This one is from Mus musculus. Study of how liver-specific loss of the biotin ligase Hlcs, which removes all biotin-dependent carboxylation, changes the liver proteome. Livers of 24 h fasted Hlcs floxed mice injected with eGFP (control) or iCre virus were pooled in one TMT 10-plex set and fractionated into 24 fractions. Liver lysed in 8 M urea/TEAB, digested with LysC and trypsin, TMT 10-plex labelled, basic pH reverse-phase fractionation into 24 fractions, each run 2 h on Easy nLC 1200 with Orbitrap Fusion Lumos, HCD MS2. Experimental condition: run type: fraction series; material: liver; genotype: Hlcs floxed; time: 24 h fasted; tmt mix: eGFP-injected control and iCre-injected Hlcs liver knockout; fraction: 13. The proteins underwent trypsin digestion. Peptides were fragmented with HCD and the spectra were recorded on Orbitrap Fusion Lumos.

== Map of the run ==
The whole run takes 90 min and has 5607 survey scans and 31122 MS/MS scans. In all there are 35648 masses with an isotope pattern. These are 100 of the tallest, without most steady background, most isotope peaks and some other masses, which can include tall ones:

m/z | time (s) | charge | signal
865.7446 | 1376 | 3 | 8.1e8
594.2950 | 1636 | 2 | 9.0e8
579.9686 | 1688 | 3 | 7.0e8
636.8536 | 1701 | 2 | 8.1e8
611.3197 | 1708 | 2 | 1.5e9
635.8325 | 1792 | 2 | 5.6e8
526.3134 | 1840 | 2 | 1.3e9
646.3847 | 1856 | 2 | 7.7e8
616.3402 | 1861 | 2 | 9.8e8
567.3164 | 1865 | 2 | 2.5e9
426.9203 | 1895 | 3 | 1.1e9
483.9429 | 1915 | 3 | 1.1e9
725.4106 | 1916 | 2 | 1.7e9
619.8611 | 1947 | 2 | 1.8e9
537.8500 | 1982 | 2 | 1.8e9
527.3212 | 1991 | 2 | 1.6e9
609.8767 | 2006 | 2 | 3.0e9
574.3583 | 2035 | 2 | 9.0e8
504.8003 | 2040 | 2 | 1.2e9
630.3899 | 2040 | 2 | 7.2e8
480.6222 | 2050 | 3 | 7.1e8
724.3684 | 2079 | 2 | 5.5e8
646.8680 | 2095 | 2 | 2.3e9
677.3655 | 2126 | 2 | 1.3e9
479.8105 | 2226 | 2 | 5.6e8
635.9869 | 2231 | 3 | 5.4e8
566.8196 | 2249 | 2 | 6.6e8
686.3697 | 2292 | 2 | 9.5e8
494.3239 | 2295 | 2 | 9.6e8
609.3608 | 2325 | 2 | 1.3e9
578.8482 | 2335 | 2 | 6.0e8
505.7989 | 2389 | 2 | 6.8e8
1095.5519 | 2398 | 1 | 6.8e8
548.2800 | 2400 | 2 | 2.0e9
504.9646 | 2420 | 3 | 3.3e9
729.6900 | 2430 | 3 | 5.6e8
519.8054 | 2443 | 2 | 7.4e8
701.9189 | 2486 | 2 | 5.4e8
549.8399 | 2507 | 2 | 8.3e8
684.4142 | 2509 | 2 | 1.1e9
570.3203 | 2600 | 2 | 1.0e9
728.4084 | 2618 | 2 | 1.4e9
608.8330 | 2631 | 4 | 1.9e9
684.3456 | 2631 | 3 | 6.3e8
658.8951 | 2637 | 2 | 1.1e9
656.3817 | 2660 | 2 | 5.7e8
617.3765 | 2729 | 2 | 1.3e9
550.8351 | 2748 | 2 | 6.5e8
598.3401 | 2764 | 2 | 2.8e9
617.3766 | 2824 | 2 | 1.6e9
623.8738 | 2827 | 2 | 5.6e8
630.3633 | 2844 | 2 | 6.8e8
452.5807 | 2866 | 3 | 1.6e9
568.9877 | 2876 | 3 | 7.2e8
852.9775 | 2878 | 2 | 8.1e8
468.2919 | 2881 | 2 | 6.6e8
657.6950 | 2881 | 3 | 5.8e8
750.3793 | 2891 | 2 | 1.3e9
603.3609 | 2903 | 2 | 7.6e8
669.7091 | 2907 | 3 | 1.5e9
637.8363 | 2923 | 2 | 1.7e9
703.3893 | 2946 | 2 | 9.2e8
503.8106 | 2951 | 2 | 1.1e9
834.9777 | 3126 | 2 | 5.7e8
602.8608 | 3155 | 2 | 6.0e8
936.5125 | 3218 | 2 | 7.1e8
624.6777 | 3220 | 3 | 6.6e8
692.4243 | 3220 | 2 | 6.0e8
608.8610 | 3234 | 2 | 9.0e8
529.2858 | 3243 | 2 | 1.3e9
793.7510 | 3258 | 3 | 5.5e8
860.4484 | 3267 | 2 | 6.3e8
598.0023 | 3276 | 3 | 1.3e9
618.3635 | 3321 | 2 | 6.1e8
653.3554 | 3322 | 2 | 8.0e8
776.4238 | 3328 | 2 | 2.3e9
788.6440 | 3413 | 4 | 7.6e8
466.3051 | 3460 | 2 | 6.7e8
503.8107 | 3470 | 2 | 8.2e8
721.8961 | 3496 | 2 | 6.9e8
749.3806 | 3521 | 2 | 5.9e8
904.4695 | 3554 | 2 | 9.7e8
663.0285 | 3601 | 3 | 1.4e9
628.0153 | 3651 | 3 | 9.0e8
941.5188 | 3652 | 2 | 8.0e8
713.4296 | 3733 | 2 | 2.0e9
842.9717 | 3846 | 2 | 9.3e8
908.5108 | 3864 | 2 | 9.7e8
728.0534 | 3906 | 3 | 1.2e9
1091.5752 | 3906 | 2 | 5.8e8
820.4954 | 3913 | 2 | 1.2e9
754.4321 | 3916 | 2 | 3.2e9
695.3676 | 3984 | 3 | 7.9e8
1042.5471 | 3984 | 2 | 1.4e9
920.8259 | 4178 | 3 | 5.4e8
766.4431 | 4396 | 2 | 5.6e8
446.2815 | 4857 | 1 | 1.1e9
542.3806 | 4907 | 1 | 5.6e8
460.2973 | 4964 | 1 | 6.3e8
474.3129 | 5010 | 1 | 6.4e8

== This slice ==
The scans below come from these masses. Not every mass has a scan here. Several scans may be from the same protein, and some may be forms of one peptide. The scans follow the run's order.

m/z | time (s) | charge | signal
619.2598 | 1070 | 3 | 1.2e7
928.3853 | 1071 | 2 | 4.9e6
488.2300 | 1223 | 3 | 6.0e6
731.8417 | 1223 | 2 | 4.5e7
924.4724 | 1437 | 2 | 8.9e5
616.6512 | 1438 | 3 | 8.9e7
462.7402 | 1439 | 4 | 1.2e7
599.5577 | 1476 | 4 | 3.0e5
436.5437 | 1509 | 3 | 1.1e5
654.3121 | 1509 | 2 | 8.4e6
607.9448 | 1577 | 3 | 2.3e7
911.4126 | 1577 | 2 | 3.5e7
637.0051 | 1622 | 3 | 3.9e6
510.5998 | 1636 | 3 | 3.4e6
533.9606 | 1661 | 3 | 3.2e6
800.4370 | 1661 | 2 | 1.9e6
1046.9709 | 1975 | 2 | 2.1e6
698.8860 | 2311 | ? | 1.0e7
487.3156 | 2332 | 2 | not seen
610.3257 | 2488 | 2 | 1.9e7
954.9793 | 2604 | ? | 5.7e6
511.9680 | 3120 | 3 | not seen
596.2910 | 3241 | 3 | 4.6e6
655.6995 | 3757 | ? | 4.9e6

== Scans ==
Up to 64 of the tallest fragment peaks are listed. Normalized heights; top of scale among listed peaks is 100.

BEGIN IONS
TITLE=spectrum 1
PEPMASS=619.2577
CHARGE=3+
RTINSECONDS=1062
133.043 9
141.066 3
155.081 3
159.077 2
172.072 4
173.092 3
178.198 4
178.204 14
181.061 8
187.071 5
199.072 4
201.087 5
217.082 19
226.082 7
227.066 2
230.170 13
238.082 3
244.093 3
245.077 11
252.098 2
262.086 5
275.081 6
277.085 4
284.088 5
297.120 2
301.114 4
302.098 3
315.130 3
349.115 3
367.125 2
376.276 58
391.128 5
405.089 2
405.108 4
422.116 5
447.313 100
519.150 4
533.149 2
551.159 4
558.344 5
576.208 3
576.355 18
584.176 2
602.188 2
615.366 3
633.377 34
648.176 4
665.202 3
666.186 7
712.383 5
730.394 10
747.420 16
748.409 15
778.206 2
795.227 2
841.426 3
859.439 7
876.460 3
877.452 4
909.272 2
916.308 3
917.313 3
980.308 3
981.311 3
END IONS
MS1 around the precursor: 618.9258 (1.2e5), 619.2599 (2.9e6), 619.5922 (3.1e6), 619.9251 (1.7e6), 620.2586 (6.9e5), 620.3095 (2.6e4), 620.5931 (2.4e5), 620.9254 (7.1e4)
Ions assigned: 376.276 y1 +K[+229.1629] | 447.313 y2 +A | 576.355 y3 +E | 633.377 y4 +G | 747.420 y5 +N | 876.460 y6 +E | 245.077 b2 +DE | 405.108 b3 +C[+57.0215] | 519.150 b4 +N | 666.186 b5 +M[+15.9949] | 795.227 b6 +E | 909.272 b7 +N | 980.308 b8 +A | 558.344 y3-H2O | 615.366 y4-H2O | 730.394 y5-NH3 | 859.439 y6-NH3 | 227.066 b2-H2O | 602.188 b5-CH4SO | 648.176 b5-H2O | 778.206 b6-NH3 | 916.308 b8-CH4SO | 217.082 a2 | 159.077 internal GE-CO | 172.072 internal NG | 173.092 internal AE-CO | 187.071 internal GE | 201.087 internal AE | 226.082 internal EN-H2O | 244.093 internal EN | 262.086 internal NM[+15.9949] | 275.081 internal C[+57.0215]N | 277.085 internal M[+15.9949]E | 297.120 internal ENA-H2O | 301.114 internal ENG | 315.130 internal ENA | 391.128 internal NM[+15.9949]E | 422.116 internal C[+57.0215]NM[+15.9949] | 551.159 internal EC[+57.0215]NM[+15.9949] | 133.043 immonium C(cam) | 230.170 whole tag | 917.313 b8-CH4SO 13C | 981.311 b8 13C
Peptide: DEC[+57.0215]NM[+15.9949]ENAENGEAK[+229.1629]
Est. probability: 99%

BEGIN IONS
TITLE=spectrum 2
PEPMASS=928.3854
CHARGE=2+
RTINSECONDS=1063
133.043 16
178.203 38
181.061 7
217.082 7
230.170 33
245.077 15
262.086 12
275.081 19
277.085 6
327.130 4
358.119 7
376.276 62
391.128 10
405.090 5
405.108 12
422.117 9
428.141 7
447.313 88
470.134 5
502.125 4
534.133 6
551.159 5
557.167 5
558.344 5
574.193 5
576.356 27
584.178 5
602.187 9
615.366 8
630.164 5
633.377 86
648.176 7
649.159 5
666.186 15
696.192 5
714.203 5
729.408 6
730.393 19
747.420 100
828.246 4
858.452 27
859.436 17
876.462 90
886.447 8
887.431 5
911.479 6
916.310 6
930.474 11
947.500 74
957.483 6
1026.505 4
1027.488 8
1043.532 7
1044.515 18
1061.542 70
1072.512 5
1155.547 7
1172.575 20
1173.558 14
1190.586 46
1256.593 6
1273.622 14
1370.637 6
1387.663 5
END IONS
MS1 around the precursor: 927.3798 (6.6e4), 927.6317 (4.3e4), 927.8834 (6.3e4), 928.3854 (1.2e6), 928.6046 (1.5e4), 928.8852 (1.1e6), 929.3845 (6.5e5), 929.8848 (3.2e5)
Same neutral mass as scan 1, at another charge and at about the same time. Recurring here: scan 1's b3, b5, y1, y2, y3, y4, y5 and y6.
Ions assigned: 376.276 y1 +K[+229.1629] | 447.313 y2 +A | 576.356 y3 +E | 633.377 y4 +G | 747.420 y5 +N | 876.462 y6 +E | 947.500 y7 +A | 1061.542 y8 +N | 1190.586 y9 +E | 245.077 b2 +DE | 405.108 b3 +C[+57.0215] | 666.186 b5 +NM[+15.9949] | 558.344 y3-H2O | 615.366 y4-H2O | 729.408 y5-H2O | 730.393 y5-NH3 | 858.452 y6-H2O | 859.436 y6-NH3 | 930.474 y7-NH3 | 1043.532 y8-H2O | 1044.515 y8-NH3 | 1172.575 y9-H2O | 1173.558 y9-NH3 | 1273.622 y10-CH4SO | 1387.663 y11-CH4SO | 502.125 b4-NH3 | 602.187 b5-CH4SO | 648.176 b5-H2O | 649.159 b5-NH3 | 916.310 b8-CH4SO | 217.082 a2 | 262.086 internal NM[+15.9949] | 275.081 internal C[+57.0215]N | 277.085 internal M[+15.9949]E | 391.128 internal NM[+15.9949]E | 422.117 internal C[+57.0215]NM[+15.9949] | 551.159 internal EC[+57.0215]NM[+15.9949] | 133.043 immonium C(cam) | 230.170 whole tag
Peptide: DEC[+57.0215]NM[+15.9949]ENAENGEAK[+229.1629]
Est. probability: 99%

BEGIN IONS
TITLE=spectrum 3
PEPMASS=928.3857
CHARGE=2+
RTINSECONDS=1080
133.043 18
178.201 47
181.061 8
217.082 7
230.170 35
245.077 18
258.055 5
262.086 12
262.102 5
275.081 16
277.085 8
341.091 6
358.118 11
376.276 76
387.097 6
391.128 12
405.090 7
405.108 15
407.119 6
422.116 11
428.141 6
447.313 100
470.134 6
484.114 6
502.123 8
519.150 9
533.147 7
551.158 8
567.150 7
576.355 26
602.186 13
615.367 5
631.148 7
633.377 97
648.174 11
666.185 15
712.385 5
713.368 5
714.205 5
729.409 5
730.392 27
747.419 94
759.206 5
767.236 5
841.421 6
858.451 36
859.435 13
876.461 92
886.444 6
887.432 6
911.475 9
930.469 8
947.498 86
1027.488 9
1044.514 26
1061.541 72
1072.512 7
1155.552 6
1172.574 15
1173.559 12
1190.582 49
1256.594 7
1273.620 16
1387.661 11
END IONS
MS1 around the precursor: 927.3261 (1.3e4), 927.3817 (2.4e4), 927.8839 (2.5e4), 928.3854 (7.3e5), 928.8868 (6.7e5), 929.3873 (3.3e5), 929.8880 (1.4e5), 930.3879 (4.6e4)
The same precursor as scan 2 and at about the same time. The peaks in common include that scan's y2, y3, y4, y5, y6, y7, y8 and y9.
Ions assigned: 376.276 y1 +K[+229.1629] | 447.313 y2 +A | 576.355 y3 +E | 633.377 y4 +G | 747.419 y5 +N | 876.461 y6 +E | 947.498 y7 +A | 1061.541 y8 +N | 1190.582 y9 +E | 245.077 b2 +DE | 405.108 b3 +C[+57.0215] | 519.150 b4 +N | 666.185 b5 +M[+15.9949] | 615.367 y4-H2O | 729.409 y5-H2O | 730.392 y5-NH3 | 858.451 y6-H2O | 859.435 y6-NH3 | 930.469 y7-NH3 | 1044.514 y8-NH3 | 1172.574 y9-H2O | 1173.559 y9-NH3 | 1273.620 y10-CH4SO | 1387.661 y11-CH4SO | 387.097 b3-H2O | 502.123 b4-NH3 | 602.186 b5-CH4SO | 648.174 b5-H2O | 217.082 a2 | 262.086 internal NM[+15.9949] | 275.081 internal C[+57.0215]N | 277.085 internal M[+15.9949]E | 391.128 internal NM[+15.9949]E | 422.116 internal C[+57.0215]NM[+15.9949] | 551.158 internal EC[+57.0215]NM[+15.9949] | 133.043 immonium C(cam) | 230.170 whole tag
Peptide: DEC[+57.0215]NM[+15.9949]ENAENGEAK[+229.1629]
Est. probability: 99%

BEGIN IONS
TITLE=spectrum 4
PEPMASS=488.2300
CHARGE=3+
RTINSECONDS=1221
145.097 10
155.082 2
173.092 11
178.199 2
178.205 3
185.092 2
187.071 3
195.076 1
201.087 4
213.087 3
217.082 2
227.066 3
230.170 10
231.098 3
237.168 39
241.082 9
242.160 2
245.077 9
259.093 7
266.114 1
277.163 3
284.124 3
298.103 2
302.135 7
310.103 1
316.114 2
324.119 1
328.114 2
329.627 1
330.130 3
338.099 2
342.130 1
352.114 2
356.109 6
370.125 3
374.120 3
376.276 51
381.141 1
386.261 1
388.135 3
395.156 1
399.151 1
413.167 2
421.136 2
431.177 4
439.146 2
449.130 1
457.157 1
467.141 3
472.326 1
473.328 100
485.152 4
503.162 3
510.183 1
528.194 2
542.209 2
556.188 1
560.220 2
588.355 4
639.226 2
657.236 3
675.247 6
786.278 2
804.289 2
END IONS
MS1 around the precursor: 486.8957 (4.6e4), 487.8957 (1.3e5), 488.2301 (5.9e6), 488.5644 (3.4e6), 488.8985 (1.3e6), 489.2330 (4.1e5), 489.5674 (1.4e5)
Ions assigned: 376.276 y1 +K[+229.1629] | 473.328 y2 +P | 237.168 y2++ | 588.355 y3 +D | 173.092 b2 +TA | 302.135 b3 +E | 431.177 b4 +E | 560.220 b5 +E | 675.247 b6 +D | 804.289 b7 +E | 155.082 b2-H2O | 284.124 b3-H2O | 413.167 b4-H2O | 542.209 b5-H2O | 657.236 b6-H2O | 786.278 b7-H2O | 145.097 a2 | 185.092 internal DP-CO | 187.071 internal AD | 201.087 internal AE | 213.087 internal DP | 217.082 internal ED-CO | 227.066 internal ED-H2O | 231.098 internal EE-CO | 241.082 internal EE-H2O | 245.077 internal ED | 259.093 internal EE | 298.103 internal DEA-H2O | 316.114 internal DEA | 330.130 internal AEE | 356.109 internal EED-H2O | 370.125 internal EEE-H2O | 374.120 internal EED | 388.135 internal EEE | 503.162 internal EEED | 230.170 whole tag
Peptide: TAEEEDEADPK[+229.1629]
Est. probability: 99%

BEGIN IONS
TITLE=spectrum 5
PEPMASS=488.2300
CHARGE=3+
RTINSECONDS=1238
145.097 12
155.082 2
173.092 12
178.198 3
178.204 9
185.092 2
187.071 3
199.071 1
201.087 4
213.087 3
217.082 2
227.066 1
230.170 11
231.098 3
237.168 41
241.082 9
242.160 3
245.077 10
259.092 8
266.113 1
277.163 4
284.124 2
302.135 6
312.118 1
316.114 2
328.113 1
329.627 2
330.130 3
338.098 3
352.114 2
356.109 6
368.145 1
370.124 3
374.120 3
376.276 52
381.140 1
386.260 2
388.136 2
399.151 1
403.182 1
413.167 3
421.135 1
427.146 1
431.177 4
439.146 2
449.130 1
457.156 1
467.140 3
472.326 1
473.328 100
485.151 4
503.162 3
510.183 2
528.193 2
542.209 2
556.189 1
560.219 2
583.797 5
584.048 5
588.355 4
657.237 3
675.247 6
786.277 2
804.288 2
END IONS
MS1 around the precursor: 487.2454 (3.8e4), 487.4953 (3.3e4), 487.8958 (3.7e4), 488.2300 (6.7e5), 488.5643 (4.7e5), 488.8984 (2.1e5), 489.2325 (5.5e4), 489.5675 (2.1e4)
Same precursor as scan 4 and at about the same time. Recurring here: scan 4's b4, b5, b6, b7, y1, y2, y2++ and y3.
Ions assigned: 376.276 y1 +K[+229.1629] | 473.328 y2 +P | 237.168 y2++ | 588.355 y3 +D | 173.092 b2 +TA | 302.135 b3 +E | 431.177 b4 +E | 560.219 b5 +E | 675.247 b6 +D | 804.288 b7 +E | 155.082 b2-H2O | 284.124 b3-H2O | 413.167 b4-H2O | 542.209 b5-H2O | 657.237 b6-H2O | 786.277 b7-H2O | 145.097 a2 | 403.182 a4 | 185.092 internal DP-CO | 187.071 internal AD | 201.087 internal AE | 213.087 internal DP | 217.082 internal ED-CO | 227.066 internal ED-H2O | 231.098 internal EE-CO | 241.082 internal EE-H2O | 245.077 internal ED | 259.092 internal EE | 312.118 internal AEE-H2O | 316.114 internal DEA | 330.130 internal AEE | 356.109 internal EED-H2O | 370.124 internal EEE-H2O | 374.120 internal EED | 388.136 internal EEE | 503.162 internal EEED | 230.170 whole tag
Peptide: TAEEEDEADPK[+229.1629]
Est. probability: 99%

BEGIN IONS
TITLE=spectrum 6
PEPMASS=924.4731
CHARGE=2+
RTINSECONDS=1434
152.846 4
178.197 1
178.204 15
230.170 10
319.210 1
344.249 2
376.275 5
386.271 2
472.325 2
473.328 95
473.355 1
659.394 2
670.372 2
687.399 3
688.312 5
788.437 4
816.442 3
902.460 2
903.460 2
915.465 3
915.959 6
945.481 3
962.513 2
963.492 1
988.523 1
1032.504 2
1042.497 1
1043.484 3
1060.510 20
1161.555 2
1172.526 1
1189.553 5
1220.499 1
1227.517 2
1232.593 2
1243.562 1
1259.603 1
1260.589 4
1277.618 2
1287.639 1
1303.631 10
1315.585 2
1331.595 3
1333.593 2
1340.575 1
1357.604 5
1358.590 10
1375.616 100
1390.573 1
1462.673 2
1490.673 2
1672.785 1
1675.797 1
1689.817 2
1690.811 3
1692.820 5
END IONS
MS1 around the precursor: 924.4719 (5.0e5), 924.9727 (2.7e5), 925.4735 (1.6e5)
Relative to scan 4, the neutral mass is about 385.26 Da heavier. Recurring here: scan 4's y1 and y2. Shifted by that mass: that scan's b3 to 687.399 (b4 here), b4 to 816.442 (b5 here), b5 to 945.481 (b6 here), b6 to 1060.510 (b7 here), b7 to 1189.553 (b8 here).
Ions assigned: 376.275 y1 +K[+229.1629] | 473.328 y2 +P | 659.394 y4 +AD | 788.437 y5 +E | 903.460 y6 +D | 1032.504 y7 +E | 1161.555 y8 +E | 1462.673 y11 +TAE | 386.271 b1 +[+229.1629]-R | 687.399 b4 +TAE | 816.442 b5 +E | 945.481 b6 +E | 1060.510 b7 +D | 1189.553 b8 +E | 1260.589 b9 +A | 1375.616 b10 +D | 688.312 b10++ | 670.372 b4-NH3 | 1042.497 b7-H2O | 1043.484 b7-NH3 | 1172.526 b8-NH3 | 1243.562 b9-NH3 | 1357.604 b10-H2O | 1358.590 b10-NH3 | 1232.593 a9 | 915.465 parent-H2O++ | 915.959 parent-NH3++ | 230.170 whole tag
Peptide: [+229.1629]-RTAEEEDEADPK[+229.1629]
Est. probability: 99%

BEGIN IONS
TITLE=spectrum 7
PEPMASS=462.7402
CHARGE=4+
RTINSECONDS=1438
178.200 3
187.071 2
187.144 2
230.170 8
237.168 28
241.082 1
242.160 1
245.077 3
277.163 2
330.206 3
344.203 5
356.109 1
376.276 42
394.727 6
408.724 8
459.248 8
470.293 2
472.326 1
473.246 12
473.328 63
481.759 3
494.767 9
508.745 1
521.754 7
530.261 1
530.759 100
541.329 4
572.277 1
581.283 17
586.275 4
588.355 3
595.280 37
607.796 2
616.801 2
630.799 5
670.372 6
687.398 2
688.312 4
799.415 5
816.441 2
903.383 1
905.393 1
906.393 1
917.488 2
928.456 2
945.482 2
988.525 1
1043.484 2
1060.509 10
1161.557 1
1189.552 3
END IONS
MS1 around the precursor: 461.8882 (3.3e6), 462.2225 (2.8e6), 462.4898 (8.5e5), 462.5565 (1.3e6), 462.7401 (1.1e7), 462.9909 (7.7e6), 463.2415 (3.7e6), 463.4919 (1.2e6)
Same neutral mass as scan 6, at another charge and at about the same time. Shared peaks include scan 6's b5, b6, b7, b8, b10++, y1, y2 and y8.
Ions assigned: 376.276 y1 +K[+229.1629] | 473.328 y2 +P | 237.168 y2++ | 588.355 y3 +D | 1161.557 y8 | 581.283 y8++ | 687.398 b4 | 344.203 b4++ | 816.441 b5 +E | 408.724 b5++ | 945.482 b6 +E | 473.246 b6++ | 1060.509 b7 +D | 530.759 b7++ | 1189.552 b8 +E | 595.280 b8++ | 630.799 b9++ +A | 688.312 b10++ +D | 572.277 y8-H2O++ | 470.293 b2-NH3 | 541.329 b3-NH3 | 670.372 b4-NH3 | 799.415 b5-NH3 | 928.456 b6-NH3 | 1043.484 b7-NH3 | 521.754 b7-H2O++ | 586.275 b8-H2O++ | 917.488 a6 | 187.071 internal AD | 245.077 internal ED | 230.170 whole tag
Peptide: [+229.1629]-RTAEEEDEADPK[+229.1629]
Est. probability: 99%

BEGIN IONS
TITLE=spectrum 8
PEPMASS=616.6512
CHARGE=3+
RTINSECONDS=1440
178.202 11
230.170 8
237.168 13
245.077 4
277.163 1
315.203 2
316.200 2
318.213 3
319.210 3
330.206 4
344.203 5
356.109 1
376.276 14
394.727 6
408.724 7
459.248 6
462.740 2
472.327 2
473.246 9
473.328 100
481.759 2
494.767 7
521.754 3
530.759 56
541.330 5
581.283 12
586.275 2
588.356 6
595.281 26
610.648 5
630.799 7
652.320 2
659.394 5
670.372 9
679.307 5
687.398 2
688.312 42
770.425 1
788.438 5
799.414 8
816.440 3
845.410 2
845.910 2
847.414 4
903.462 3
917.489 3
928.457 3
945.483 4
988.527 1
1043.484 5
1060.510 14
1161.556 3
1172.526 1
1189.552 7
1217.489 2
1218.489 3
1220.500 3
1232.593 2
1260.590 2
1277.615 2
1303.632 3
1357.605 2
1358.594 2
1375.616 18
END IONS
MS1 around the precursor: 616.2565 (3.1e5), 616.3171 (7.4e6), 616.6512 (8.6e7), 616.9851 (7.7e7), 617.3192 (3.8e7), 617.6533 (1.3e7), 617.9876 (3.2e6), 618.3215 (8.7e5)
Same neutral mass as scan 7, in a different charge state and at about the same time. Recurring here: that scan's b9++, b10++, y1, y2, y2++, y3, y8 and y8++.
Ions assigned: 376.276 y1 +K[+229.1629] | 473.328 y2 +P | 237.168 y2++ | 588.356 y3 +D | 659.394 y4 +A | 788.438 y5 +E | 903.462 y6 +D | 1161.556 y8 +EE | 581.283 y8++ | 687.398 b4 | 344.203 b4++ | 816.440 b5 +E | 408.724 b5++ | 945.483 b6 +E | 473.246 b6++ | 1060.510 b7 +D | 530.759 b7++ | 1189.552 b8 +E | 595.281 b8++ | 1260.590 b9 +A | 630.799 b9++ | 1375.616 b10 +D | 688.312 b10++ | 770.425 y5-H2O | 541.330 b3-NH3 | 670.372 b4-NH3 | 799.414 b5-NH3 | 928.457 b6-NH3 | 1043.484 b7-NH3 | 521.754 b7-H2O++ | 1172.526 b8-NH3 | 586.275 b8-H2O++ | 1357.605 b10-H2O | 1358.594 b10-NH3 | 679.307 b10-H2O++ | 917.489 a6 | 1232.593 a9 | 610.648 parent-H2O+++ | 245.077 internal ED | 230.170 whole tag
Peptide: [+229.1629]-RTAEEEDEADPK[+229.1629]
Est. probability: 99%

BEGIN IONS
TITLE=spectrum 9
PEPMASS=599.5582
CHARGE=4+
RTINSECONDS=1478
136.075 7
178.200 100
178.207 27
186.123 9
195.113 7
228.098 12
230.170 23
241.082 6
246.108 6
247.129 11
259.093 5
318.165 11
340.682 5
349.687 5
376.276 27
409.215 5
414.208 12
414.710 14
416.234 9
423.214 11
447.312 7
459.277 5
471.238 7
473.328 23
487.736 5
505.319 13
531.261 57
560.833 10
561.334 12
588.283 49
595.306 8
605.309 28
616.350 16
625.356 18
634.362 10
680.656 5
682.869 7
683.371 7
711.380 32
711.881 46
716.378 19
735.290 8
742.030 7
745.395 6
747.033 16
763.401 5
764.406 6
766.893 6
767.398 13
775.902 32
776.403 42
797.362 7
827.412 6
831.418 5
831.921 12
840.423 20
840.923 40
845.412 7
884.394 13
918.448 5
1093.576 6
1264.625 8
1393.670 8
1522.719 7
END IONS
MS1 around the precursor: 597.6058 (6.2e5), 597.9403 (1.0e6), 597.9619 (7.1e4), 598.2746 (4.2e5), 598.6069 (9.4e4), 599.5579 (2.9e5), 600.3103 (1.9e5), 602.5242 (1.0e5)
Ions assigned: 376.276 y1 +K[+229.1629] | 505.319 y2 +E | 634.362 y3 +E | 763.401 y4 +E | 560.833 y5++ +K[+229.1629] | 625.356 y6++ +E | 682.869 y7++ +D | 711.380 y8++ +G | 775.902 y9++ +E | 840.423 y10++ +E | 716.378 b5 | 845.412 b6 +E | 423.214 b6++ | 487.736 b7++ +E | 616.350 y3-H2O | 745.395 y4-H2O | 766.893 y9-H2O++ | 831.418 y10-H2O++ | 349.687 b5-H2O++ | 827.412 b6-H2O | 414.208 b6-H2O++ | 595.306 parent-NH3++++ | 230.170 whole tag | 561.334 y5++ 13C | 683.371 y7++ 13C | 711.881 y8++ 13C | 776.403 y9++ 13C | 840.923 y10++ 13C
Peptide: GEDGK[+229.1629]EEGDEK[+229.1629]EEEK[+229.1629]
Est. probability: 99%

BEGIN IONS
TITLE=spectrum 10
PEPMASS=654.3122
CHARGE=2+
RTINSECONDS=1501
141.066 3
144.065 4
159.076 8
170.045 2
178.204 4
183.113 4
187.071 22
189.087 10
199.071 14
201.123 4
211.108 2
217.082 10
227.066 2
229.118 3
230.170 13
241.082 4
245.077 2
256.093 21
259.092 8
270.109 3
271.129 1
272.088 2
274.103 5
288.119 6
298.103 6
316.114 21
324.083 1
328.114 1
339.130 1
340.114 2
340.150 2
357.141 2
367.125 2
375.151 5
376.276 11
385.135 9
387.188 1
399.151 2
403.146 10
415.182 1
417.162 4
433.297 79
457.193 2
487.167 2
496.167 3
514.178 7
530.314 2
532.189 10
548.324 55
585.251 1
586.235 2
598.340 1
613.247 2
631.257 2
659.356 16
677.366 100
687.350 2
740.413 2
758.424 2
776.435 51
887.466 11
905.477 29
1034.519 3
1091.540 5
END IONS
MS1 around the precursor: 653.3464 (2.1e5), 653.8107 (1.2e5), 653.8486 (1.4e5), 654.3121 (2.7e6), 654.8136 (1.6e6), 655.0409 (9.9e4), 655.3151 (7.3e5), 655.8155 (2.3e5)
Ions assigned: 376.276 y1 +K[+229.1629] | 433.297 y2 +G | 548.324 y3 +D | 677.366 y4 +E | 776.435 y5 +V | 905.477 y6 +E | 1034.519 y7 +E | 1091.540 y8 +G | 217.082 b2 +DT | 274.103 b3 +G | 403.146 b4 +E | 532.189 b5 +E | 631.257 b6 +V | 530.314 y3-H2O | 659.356 y4-H2O | 758.424 y5-H2O | 887.466 y6-H2O | 199.071 b2-H2O | 256.093 b3-H2O | 385.135 b4-H2O | 514.178 b5-H2O | 613.247 b6-H2O | 189.087 a2 | 375.151 a4 | 141.066 internal TG-H2O | 159.076 internal TG | 187.071 internal GE | 201.123 internal EV-CO | 211.108 internal EV-H2O | 227.066 internal ED-H2O | 229.118 internal EV | 241.082 internal EE-H2O | 245.077 internal ED | 259.092 internal EE | 270.109 internal TGE-H2O | 288.119 internal TGE | 298.103 internal GEE-H2O | 316.114 internal GEE | 415.182 internal GEEV | 417.162 internal TGEE | 230.170 whole tag
Peptide: DTGEEVEDGK[+229.1629]
Est. probability: 99%

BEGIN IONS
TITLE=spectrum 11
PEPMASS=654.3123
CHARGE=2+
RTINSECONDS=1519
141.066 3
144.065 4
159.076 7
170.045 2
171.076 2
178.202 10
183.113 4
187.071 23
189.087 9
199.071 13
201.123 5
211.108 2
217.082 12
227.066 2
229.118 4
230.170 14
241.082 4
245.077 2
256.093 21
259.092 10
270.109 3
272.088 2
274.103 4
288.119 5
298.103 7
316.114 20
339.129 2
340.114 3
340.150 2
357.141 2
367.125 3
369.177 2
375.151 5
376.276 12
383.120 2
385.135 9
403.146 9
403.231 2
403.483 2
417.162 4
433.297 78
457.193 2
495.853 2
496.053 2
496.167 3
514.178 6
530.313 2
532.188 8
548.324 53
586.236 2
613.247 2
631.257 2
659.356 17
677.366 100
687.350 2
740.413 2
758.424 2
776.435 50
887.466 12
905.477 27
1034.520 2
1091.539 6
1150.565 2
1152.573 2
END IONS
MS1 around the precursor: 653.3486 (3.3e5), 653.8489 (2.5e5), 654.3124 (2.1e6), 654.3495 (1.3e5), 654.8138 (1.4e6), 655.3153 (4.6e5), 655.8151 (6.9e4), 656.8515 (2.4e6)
The same precursor as scan 10 and at about the same time. The peaks in common include scan 10's y1, y2, y3, y4, y5, y6, y7 and y8.
Ions assigned: 376.276 y1 +K[+229.1629] | 433.297 y2 +G | 548.324 y3 +D | 677.366 y4 +E | 776.435 y5 +V | 905.477 y6 +E | 1034.520 y7 +E | 1091.539 y8 +G | 217.082 b2 +DT | 274.103 b3 +G | 403.146 b4 +E | 532.188 b5 +E | 631.257 b6 +V | 530.313 y3-H2O | 659.356 y4-H2O | 758.424 y5-H2O | 887.466 y6-H2O | 199.071 b2-H2O | 256.093 b3-H2O | 385.135 b4-H2O | 514.178 b5-H2O | 613.247 b6-H2O | 189.087 a2 | 375.151 a4 | 141.066 internal TG-H2O | 159.076 internal TG | 187.071 internal GE | 201.123 internal EV-CO | 211.108 internal EV-H2O | 227.066 internal ED-H2O | 229.118 internal EV | 241.082 internal EE-H2O | 245.077 internal ED | 259.092 internal EE | 270.109 internal TGE-H2O | 288.119 internal TGE | 298.103 internal GEE-H2O | 316.114 internal GEE | 417.162 internal TGEE | 230.170 whole tag
Peptide: DTGEEVEDGK[+229.1629]
Est. probability: 99%

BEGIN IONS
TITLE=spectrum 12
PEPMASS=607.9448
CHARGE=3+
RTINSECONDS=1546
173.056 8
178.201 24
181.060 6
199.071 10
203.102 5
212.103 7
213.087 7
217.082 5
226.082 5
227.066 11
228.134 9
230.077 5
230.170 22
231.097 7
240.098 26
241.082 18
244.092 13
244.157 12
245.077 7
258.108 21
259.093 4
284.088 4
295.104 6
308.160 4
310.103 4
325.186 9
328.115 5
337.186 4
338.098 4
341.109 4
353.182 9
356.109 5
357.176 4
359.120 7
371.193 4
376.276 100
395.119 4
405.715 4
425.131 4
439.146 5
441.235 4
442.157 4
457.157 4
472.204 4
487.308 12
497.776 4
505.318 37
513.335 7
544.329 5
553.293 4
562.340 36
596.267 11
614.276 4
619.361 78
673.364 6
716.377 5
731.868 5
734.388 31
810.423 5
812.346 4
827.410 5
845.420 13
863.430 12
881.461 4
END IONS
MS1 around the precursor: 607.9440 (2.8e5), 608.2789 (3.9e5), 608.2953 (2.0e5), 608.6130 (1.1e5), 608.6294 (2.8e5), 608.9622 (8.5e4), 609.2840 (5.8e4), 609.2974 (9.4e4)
Ions assigned: 376.276 y1 +K[+229.1629] | 505.318 y2 +E | 562.340 y3 +G | 619.361 y4 +G | 734.388 y5 +D | 863.430 y6 +E | 258.108 b2 +EQ | 371.193 b3 +I | 614.276 b5 +NE | 487.308 y2-H2O | 244.157 y2-H2O++ | 544.329 y3-H2O | 716.377 y5-H2O | 845.420 y6-H2O | 240.098 b2-H2O | 241.082 b2-NH3 | 353.182 b3-H2O | 596.267 b5-H2O | 812.346 b7-H2O | 173.056 internal DG | 199.071 internal DT-H2O | 203.102 internal TE-CO | 213.087 internal TE-H2O | 217.082 internal DT | 226.082 internal NE-H2O | 227.066 internal ED-H2O | 228.134 internal IN | 230.077 internal DGG | 231.097 internal TE | 244.092 internal NE | 245.077 internal ED | 259.093 internal EE | 341.109 internal NED-H2O | 357.176 internal INE | 359.120 internal NED | 472.204 internal INED | 230.170 whole tag
Peptide: EQINEDTEEDGGEK[+229.1629]
Est. probability: 99%

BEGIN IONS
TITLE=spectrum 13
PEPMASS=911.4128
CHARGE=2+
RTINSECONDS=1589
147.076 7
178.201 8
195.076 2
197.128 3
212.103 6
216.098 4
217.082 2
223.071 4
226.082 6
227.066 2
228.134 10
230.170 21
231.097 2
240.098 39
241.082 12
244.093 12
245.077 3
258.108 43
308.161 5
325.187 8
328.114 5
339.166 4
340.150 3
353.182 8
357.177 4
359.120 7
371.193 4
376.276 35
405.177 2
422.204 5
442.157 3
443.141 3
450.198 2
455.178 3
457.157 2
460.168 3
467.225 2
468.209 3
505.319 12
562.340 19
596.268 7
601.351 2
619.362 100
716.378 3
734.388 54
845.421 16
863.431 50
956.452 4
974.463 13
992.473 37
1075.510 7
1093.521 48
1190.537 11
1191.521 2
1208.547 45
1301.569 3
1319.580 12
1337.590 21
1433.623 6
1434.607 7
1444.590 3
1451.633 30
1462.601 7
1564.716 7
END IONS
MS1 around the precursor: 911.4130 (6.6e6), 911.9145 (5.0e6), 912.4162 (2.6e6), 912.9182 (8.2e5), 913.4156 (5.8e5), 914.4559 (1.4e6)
Same neutral mass as scan 12, at another charge. Shared peaks include that scan's b2, b3, y1, y2, y3, y4, y5 and y6.
Ions assigned: 376.276 y1 +K[+229.1629] | 505.319 y2 +E | 562.340 y3 +G | 619.362 y4 +G | 734.388 y5 +D | 863.431 y6 +E | 992.473 y7 +E | 1093.521 y8 +T | 1208.547 y9 +D | 1337.590 y10 +E | 1451.633 y11 +N | 1564.716 y12 +I | 258.108 b2 +EQ | 371.193 b3 +I | 601.351 y4-H2O | 716.378 y5-H2O | 845.421 y6-H2O | 974.463 y7-H2O | 1075.510 y8-H2O | 1190.537 y9-H2O | 1191.521 y9-NH3 | 1319.580 y10-H2O | 1433.623 y11-H2O | 1434.607 y11-NH3 | 240.098 b2-H2O | 241.082 b2-NH3 | 353.182 b3-H2O | 467.225 b4-H2O | 468.209 b4-NH3 | 596.268 b5-H2O | 216.098 internal NE-CO | 217.082 internal DT | 226.082 internal NE-H2O | 227.066 internal ED-H2O | 228.134 internal IN | 231.097 internal TE | 244.093 internal NE | 245.077 internal ED | 339.166 internal INE-H2O | 357.177 internal INE | 359.120 internal NED | 460.168 internal NEDT | 230.170 whole tag
Peptide: EQINEDTEEDGGEK[+229.1629]
Est. probability: 99%

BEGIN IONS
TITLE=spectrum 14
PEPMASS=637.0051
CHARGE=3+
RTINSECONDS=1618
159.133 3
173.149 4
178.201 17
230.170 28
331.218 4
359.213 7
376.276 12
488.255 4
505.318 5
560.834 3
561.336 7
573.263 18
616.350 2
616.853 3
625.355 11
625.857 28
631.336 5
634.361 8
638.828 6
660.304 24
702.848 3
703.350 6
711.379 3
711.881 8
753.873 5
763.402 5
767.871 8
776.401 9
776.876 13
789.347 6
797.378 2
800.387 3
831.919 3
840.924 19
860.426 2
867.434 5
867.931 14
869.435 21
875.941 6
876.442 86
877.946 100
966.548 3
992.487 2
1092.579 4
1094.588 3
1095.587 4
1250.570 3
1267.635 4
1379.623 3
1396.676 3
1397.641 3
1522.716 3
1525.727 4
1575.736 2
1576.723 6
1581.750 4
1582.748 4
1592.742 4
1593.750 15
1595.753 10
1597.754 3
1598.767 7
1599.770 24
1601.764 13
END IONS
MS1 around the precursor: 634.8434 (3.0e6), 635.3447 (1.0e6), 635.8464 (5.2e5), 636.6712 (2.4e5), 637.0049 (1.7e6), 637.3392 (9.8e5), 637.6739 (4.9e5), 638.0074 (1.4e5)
Against scan 9, this peptide measures about 486.21 Da lighter. Recurring here: that scan's y1, y2, y3, y4, y5++, y6++ and y8++.
Ions assigned: 376.276 y1 +K[+229.1629] | 505.318 y2 +E | 634.361 y3 +E | 763.402 y4 +E | 560.834 y5++ +K[+229.1629] | 625.355 y6++ +E | 711.379 y8++ +GD | 359.213 b1 +[+229.1629]-E | 488.255 b2 +E | 660.304 b4 +GD | 789.347 b5 +E | 702.848 b8++ +K[+229.1629]EE | 616.350 y3-H2O | 331.218 a1 | 230.170 whole tag
Peptide: [+229.1629]-EEGDEK[+229.1629]EEEK[+229.1629]
Est. probability: 99%

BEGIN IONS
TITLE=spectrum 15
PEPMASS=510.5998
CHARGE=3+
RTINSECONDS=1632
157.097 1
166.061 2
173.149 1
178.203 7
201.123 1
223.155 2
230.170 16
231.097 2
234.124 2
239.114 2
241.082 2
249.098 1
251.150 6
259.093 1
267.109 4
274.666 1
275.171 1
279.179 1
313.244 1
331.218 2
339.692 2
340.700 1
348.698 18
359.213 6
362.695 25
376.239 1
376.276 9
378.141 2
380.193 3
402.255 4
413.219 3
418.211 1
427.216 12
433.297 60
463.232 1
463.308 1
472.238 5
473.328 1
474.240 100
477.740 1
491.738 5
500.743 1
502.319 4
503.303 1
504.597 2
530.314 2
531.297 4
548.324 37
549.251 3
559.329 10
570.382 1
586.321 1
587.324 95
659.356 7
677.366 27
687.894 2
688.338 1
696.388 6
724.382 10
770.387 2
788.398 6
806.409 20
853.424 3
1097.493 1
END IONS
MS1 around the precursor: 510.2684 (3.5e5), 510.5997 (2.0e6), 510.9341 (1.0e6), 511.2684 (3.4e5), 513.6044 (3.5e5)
Ions assigned: 376.276 y1 +K[+229.1629] | 433.297 y2 +G | 548.324 y3 +D | 274.666 y3++ | 677.366 y4 +E | 806.409 y5 +E | 472.238 y6++ +H | 359.213 b1 +[+229.1629]-E | 474.240 b2 +D | 587.324 b3 +L | 724.382 b4 +H | 362.695 b4++ | 853.424 b5 +E | 427.216 b5++ | 491.738 b6++ +E | 1097.493 b7 +D | 549.251 b7++ | 530.314 y3-H2O | 531.297 y3-NH3 | 659.356 y4-H2O | 788.398 y5-H2O | 463.232 y6-H2O++ | 418.211 b5-H2O++ | 331.218 a1 | 559.329 a3 | 696.388 a4 | 504.597 parent-H2O+++ | 223.155 internal LH-CO | 231.097 internal EE-CO | 239.114 internal HE-CO | 241.082 internal EE-H2O | 249.098 internal HE-H2O | 251.150 internal LH | 259.093 internal EE | 267.109 internal HE | 380.193 internal LHE | 230.170 whole tag
Peptide: [+229.1629]-EDLHEEDGK[+229.1629]
Est. probability: 99%

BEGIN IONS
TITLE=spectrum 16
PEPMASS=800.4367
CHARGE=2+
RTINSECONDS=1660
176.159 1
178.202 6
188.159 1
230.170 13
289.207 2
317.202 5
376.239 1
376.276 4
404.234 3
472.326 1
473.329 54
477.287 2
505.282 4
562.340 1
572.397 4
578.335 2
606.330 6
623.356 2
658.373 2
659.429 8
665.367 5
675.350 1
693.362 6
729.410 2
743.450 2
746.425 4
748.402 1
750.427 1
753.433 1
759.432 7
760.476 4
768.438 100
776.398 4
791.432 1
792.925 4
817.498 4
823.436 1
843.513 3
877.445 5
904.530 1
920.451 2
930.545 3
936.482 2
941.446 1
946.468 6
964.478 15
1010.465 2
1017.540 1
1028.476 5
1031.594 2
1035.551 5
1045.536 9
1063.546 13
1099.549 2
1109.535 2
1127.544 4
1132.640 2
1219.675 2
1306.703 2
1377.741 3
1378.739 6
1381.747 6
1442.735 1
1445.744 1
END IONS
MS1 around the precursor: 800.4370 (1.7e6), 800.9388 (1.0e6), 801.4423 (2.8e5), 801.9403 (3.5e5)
Ions assigned: 376.276 y1 +K[+229.1629] | 473.329 y2 +P | 572.397 y3 +V | 659.429 y4 +S | 760.476 y5 +T | 317.202 b1 +[+229.1629]-S | 404.234 b2 +S | 505.282 b3 +T | 606.330 b4 +T | 693.362 b5 +S | 941.446 b7 +M[+15.9949]T | 1028.476 b8 +S | 1127.544 b9 +V | 743.450 y5-NH3 | 843.513 y6-CH4SO | 930.545 y7-CH4SO | 1031.594 y8-CH4SO | 1132.640 y9-CH4SO | 1219.675 y10-CH4SO | 675.350 b5-H2O | 776.398 b6-CH4SO | 877.445 b7-CH4SO | 964.478 b8-CH4SO | 1010.465 b8-H2O | 1063.546 b9-CH4SO | 1109.535 b9-H2O | 289.207 a1 | 376.239 a2 | 477.287 a3 | 578.335 a4 | 665.367 a5 | 1099.549 a9 | 768.438 parent-CH4SO++ | 791.432 parent-H2O++ | 230.170 whole tag
Peptide: [+229.1629]-SSTTSM[+15.9949]TSVPK[+229.1629]
Est. probability: 99%

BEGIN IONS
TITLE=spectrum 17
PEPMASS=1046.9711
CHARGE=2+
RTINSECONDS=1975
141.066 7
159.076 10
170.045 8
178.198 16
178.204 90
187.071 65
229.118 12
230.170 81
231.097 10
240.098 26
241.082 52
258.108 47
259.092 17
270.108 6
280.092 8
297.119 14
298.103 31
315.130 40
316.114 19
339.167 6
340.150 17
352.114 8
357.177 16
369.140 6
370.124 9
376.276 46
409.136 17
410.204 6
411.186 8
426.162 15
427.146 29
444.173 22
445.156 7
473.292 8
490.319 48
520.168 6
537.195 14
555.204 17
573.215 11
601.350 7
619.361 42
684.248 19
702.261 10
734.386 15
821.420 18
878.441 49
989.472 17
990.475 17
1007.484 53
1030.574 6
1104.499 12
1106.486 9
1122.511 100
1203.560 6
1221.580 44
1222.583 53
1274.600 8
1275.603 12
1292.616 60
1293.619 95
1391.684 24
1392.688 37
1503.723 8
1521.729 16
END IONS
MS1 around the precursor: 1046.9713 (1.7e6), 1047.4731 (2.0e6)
Ions assigned: 376.276 y1 +K[+229.1629] | 490.319 y2 +N | 619.361 y3 +E | 734.386 y4 +D | 821.420 y5 +S | 878.441 y6 +G | 1007.484 y7 +E | 1122.511 y8 +D | 1221.580 y9 +V | 1292.616 y10 +A | 1391.684 y11 +V | 259.092 b2 +EE | 316.114 b3 +G | 445.156 b4 +E | 573.215 b5 +Q | 702.261 b6 +E | 473.292 y2-NH3 | 601.350 y3-H2O | 989.472 y7-H2O | 1104.499 y8-H2O | 1203.560 y9-H2O | 1274.600 y10-H2O | 241.082 b2-H2O | 298.103 b3-H2O | 427.146 b4-H2O | 555.204 b5-H2O | 684.248 b6-H2O | 231.097 a2 | 159.076 internal EG-CO | 187.071 internal EG | 229.118 internal EV | 240.098 internal EQ-H2O | 258.108 internal EQ | 297.119 internal GEQ-H2O | 315.130 internal GEQ | 339.167 internal QEV-H2O | 357.177 internal QEV | 444.173 internal EGEQ | 230.170 whole tag | 990.475 y7-H2O 13C | 1222.583 y9 13C | 1293.619 y10 13C | 1392.688 y11 13C
Peptide: EEGEQEVAVDEGSDENK[+229.1629]
Est. probability: 99%

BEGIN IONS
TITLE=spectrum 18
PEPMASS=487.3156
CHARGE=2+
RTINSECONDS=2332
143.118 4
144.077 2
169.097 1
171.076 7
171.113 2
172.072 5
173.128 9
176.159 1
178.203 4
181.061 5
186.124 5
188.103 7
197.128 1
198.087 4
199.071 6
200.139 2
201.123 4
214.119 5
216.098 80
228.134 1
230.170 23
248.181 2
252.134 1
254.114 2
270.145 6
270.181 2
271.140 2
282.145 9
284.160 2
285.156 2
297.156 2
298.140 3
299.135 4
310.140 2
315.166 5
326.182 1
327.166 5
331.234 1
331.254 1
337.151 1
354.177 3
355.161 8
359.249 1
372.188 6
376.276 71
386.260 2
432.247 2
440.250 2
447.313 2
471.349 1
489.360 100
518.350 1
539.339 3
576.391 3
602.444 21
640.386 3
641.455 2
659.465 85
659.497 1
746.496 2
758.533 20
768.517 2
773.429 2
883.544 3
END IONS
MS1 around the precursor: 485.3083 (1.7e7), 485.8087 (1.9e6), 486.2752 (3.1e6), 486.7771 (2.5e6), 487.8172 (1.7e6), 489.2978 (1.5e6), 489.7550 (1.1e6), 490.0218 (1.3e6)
Ions assigned: 376.276 y1 +K[+229.1629] | 489.360 y2 +L | 602.444 y3 +I | 659.465 y4 +G | 758.533 y5 +V | 216.098 b2 +TN | 315.166 b3 +V | 372.188 b4 +G | 359.249 y1-NH3 | 471.349 y2-H2O | 641.455 y4-H2O | 198.087 b2-H2O | 199.071 b2-NH3 | 297.156 b3-H2O | 298.140 b3-NH3 | 354.177 b4-H2O | 355.161 b4-NH3 | 188.103 a2 | 143.118 internal GI-CO | 171.113 internal GI | 186.124 internal NV-CO | 214.119 internal NV | 270.181 internal VGI | 271.140 internal NVG | 230.170 whole tag
Peptide: TNVGILK[+229.1629]
Est. probability: 99%

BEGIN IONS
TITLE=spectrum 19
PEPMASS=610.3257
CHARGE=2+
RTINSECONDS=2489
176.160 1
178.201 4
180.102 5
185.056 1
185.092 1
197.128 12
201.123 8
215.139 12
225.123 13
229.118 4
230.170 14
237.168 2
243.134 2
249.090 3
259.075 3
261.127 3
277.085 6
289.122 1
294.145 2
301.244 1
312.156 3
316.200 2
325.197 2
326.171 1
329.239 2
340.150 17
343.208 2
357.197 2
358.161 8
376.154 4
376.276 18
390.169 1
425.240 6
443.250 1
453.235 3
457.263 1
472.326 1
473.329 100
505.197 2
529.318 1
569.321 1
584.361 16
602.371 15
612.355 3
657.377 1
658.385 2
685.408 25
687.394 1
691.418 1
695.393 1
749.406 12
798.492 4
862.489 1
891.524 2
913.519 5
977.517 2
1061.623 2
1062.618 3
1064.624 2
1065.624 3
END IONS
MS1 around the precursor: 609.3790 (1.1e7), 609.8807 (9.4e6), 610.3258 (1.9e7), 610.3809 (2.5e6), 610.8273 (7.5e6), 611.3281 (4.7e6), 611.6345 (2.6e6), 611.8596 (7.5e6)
Ions assigned: 376.276 y1 +K[+229.1629] | 473.329 y2 +P | 602.371 y3 +E | 749.406 y4 +M[+15.9949] | 862.489 y5 +I | 977.517 y6 +D | 243.134 b2 +EL | 358.161 b3 +D | 584.361 y3-H2O | 685.408 y4-CH4SO | 798.492 y5-CH4SO | 913.519 y6-CH4SO | 225.123 b2-H2O | 340.150 b3-H2O | 453.235 b4-H2O | 215.139 a2 | 201.123 internal LD-CO | 229.118 internal LD | 249.090 internal M[+15.9949]E-CO | 259.075 internal M[+15.9949]E-H2O | 261.127 internal IM[+15.9949] | 277.085 internal M[+15.9949]E | 376.154 internal DIM[+15.9949] | 390.169 internal IM[+15.9949]E | 505.197 internal DIM[+15.9949]E | 230.170 whole tag
Peptide: ELDIM[+15.9949]EPK[+229.1629]
Est. probability: 99%

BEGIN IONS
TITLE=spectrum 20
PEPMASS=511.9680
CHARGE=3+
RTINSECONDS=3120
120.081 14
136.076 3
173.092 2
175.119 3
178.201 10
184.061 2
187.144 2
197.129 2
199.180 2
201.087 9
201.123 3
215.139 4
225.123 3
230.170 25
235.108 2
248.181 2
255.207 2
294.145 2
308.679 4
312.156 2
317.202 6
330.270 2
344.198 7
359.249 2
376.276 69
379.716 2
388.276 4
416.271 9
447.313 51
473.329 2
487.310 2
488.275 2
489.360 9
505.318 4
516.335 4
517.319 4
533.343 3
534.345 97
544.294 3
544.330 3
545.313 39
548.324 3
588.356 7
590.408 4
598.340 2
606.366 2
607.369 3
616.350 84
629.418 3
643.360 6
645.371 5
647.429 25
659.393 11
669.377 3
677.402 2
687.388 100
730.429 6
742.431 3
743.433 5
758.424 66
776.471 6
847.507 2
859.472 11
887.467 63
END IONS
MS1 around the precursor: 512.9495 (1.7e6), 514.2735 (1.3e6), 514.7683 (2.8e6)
Ions assigned: 376.276 y1 +K[+229.1629] | 447.313 y2 +A | 534.345 y3 +S | 647.429 y4 +L | 776.471 y5 +E | 847.507 y6 +A | 317.202 b1 +[+229.1629]-S | 416.271 b2 +V | 545.313 b3 +E | 616.350 b4 +A | 687.388 b5 +A | 758.424 b6 +A | 887.467 b7 +E | 359.249 y1-NH3 | 516.335 y3-H2O | 629.418 y4-H2O | 598.340 b4-H2O | 669.377 b5-H2O | 388.276 a2 | 517.319 a3 | 588.356 a4 | 659.393 a5 | 730.429 a6 | 859.472 a7 | 173.092 internal EA-CO | 201.087 internal EA | 201.123 internal LS | 230.170 whole tag
Peptide: [+229.1629]-SVEAAAELSAK[+229.1629]
Est. probability: 99%

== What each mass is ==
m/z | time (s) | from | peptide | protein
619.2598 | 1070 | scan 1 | DEC[+57.0215]NM[+15.9949]ENAENGEAK[+229.1629] | Hmgn5
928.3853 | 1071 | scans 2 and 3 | DEC[+57.0215]NM[+15.9949]ENAENGEAK[+229.1629] | Hmgn5
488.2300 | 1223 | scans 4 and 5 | TAEEEDEADPK[+229.1629] | Ptms
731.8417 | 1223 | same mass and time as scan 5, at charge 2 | TAEEEDEADPK[+229.1629] | Ptms
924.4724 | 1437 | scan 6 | [+229.1629]-RTAEEEDEADPK[+229.1629] | Ptms
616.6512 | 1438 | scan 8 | [+229.1629]-RTAEEEDEADPK[+229.1629] | Ptms
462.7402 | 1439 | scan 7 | [+229.1629]-RTAEEEDEADPK[+229.1629] | Ptms
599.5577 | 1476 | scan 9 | GEDGK[+229.1629]EEGDEK[+229.1629]EEEK[+229.1629] | Hmgn5
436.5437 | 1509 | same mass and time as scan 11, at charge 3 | DTGEEVEDGK[+229.1629] | Hmgn5
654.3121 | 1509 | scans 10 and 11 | DTGEEVEDGK[+229.1629] | Hmgn5
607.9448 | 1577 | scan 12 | EQINEDTEEDGGEK[+229.1629] | Hmgn5
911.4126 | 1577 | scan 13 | EQINEDTEEDGGEK[+229.1629] | Hmgn5
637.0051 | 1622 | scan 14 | [+229.1629]-EEGDEK[+229.1629]EEEK[+229.1629] | Hmgn5
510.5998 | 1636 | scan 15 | [+229.1629]-EDLHEEDGK[+229.1629] | Hmgn5
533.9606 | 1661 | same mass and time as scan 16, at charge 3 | [+229.1629]-SSTTSM[+15.9949]TSVPK[+229.1629] | Psmd2
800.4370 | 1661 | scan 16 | [+229.1629]-SSTTSM[+15.9949]TSVPK[+229.1629] | Psmd2
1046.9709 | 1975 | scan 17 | EEGEQEVAVDEGSDENK[+229.1629] | Hmgn5
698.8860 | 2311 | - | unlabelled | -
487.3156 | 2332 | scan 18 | TNVGILK[+229.1629] | DSG1 of Homo sapiens, a contaminant
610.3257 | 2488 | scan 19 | ELDIM[+15.9949]EPK[+229.1629] | Psmd2
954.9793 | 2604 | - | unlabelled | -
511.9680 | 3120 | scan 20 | [+229.1629]-SVEAAAELSAK[+229.1629] | Ptms
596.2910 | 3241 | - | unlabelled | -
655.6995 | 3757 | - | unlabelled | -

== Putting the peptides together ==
- Scans 1, 2, 3, 9, 10, 11, 12, 13, 14, 15 and 17: 7 peptides of High mobility group nucleosome-binding domain-containing protein 5 (Hmgn5, Q9JL35). These scans cover residues 70-83, 99-112, 143-152, 185-199, 255-263 and 364-380 of its 406 residues.
- Scans 4, 5, 6, 7, 8 and 20: 3 peptides of Ptms protein (Ptms, Q66JR8). These scans cover residues 114-124 and 190-201 of its 211 residues.
- Scans 16 and 19: 2 peptides of 26S proteasome non-ATPase regulatory subunit 2 (Psmd2, Q8VDM4). These scans cover residues 84-94 and 336-343 of its 908 residues.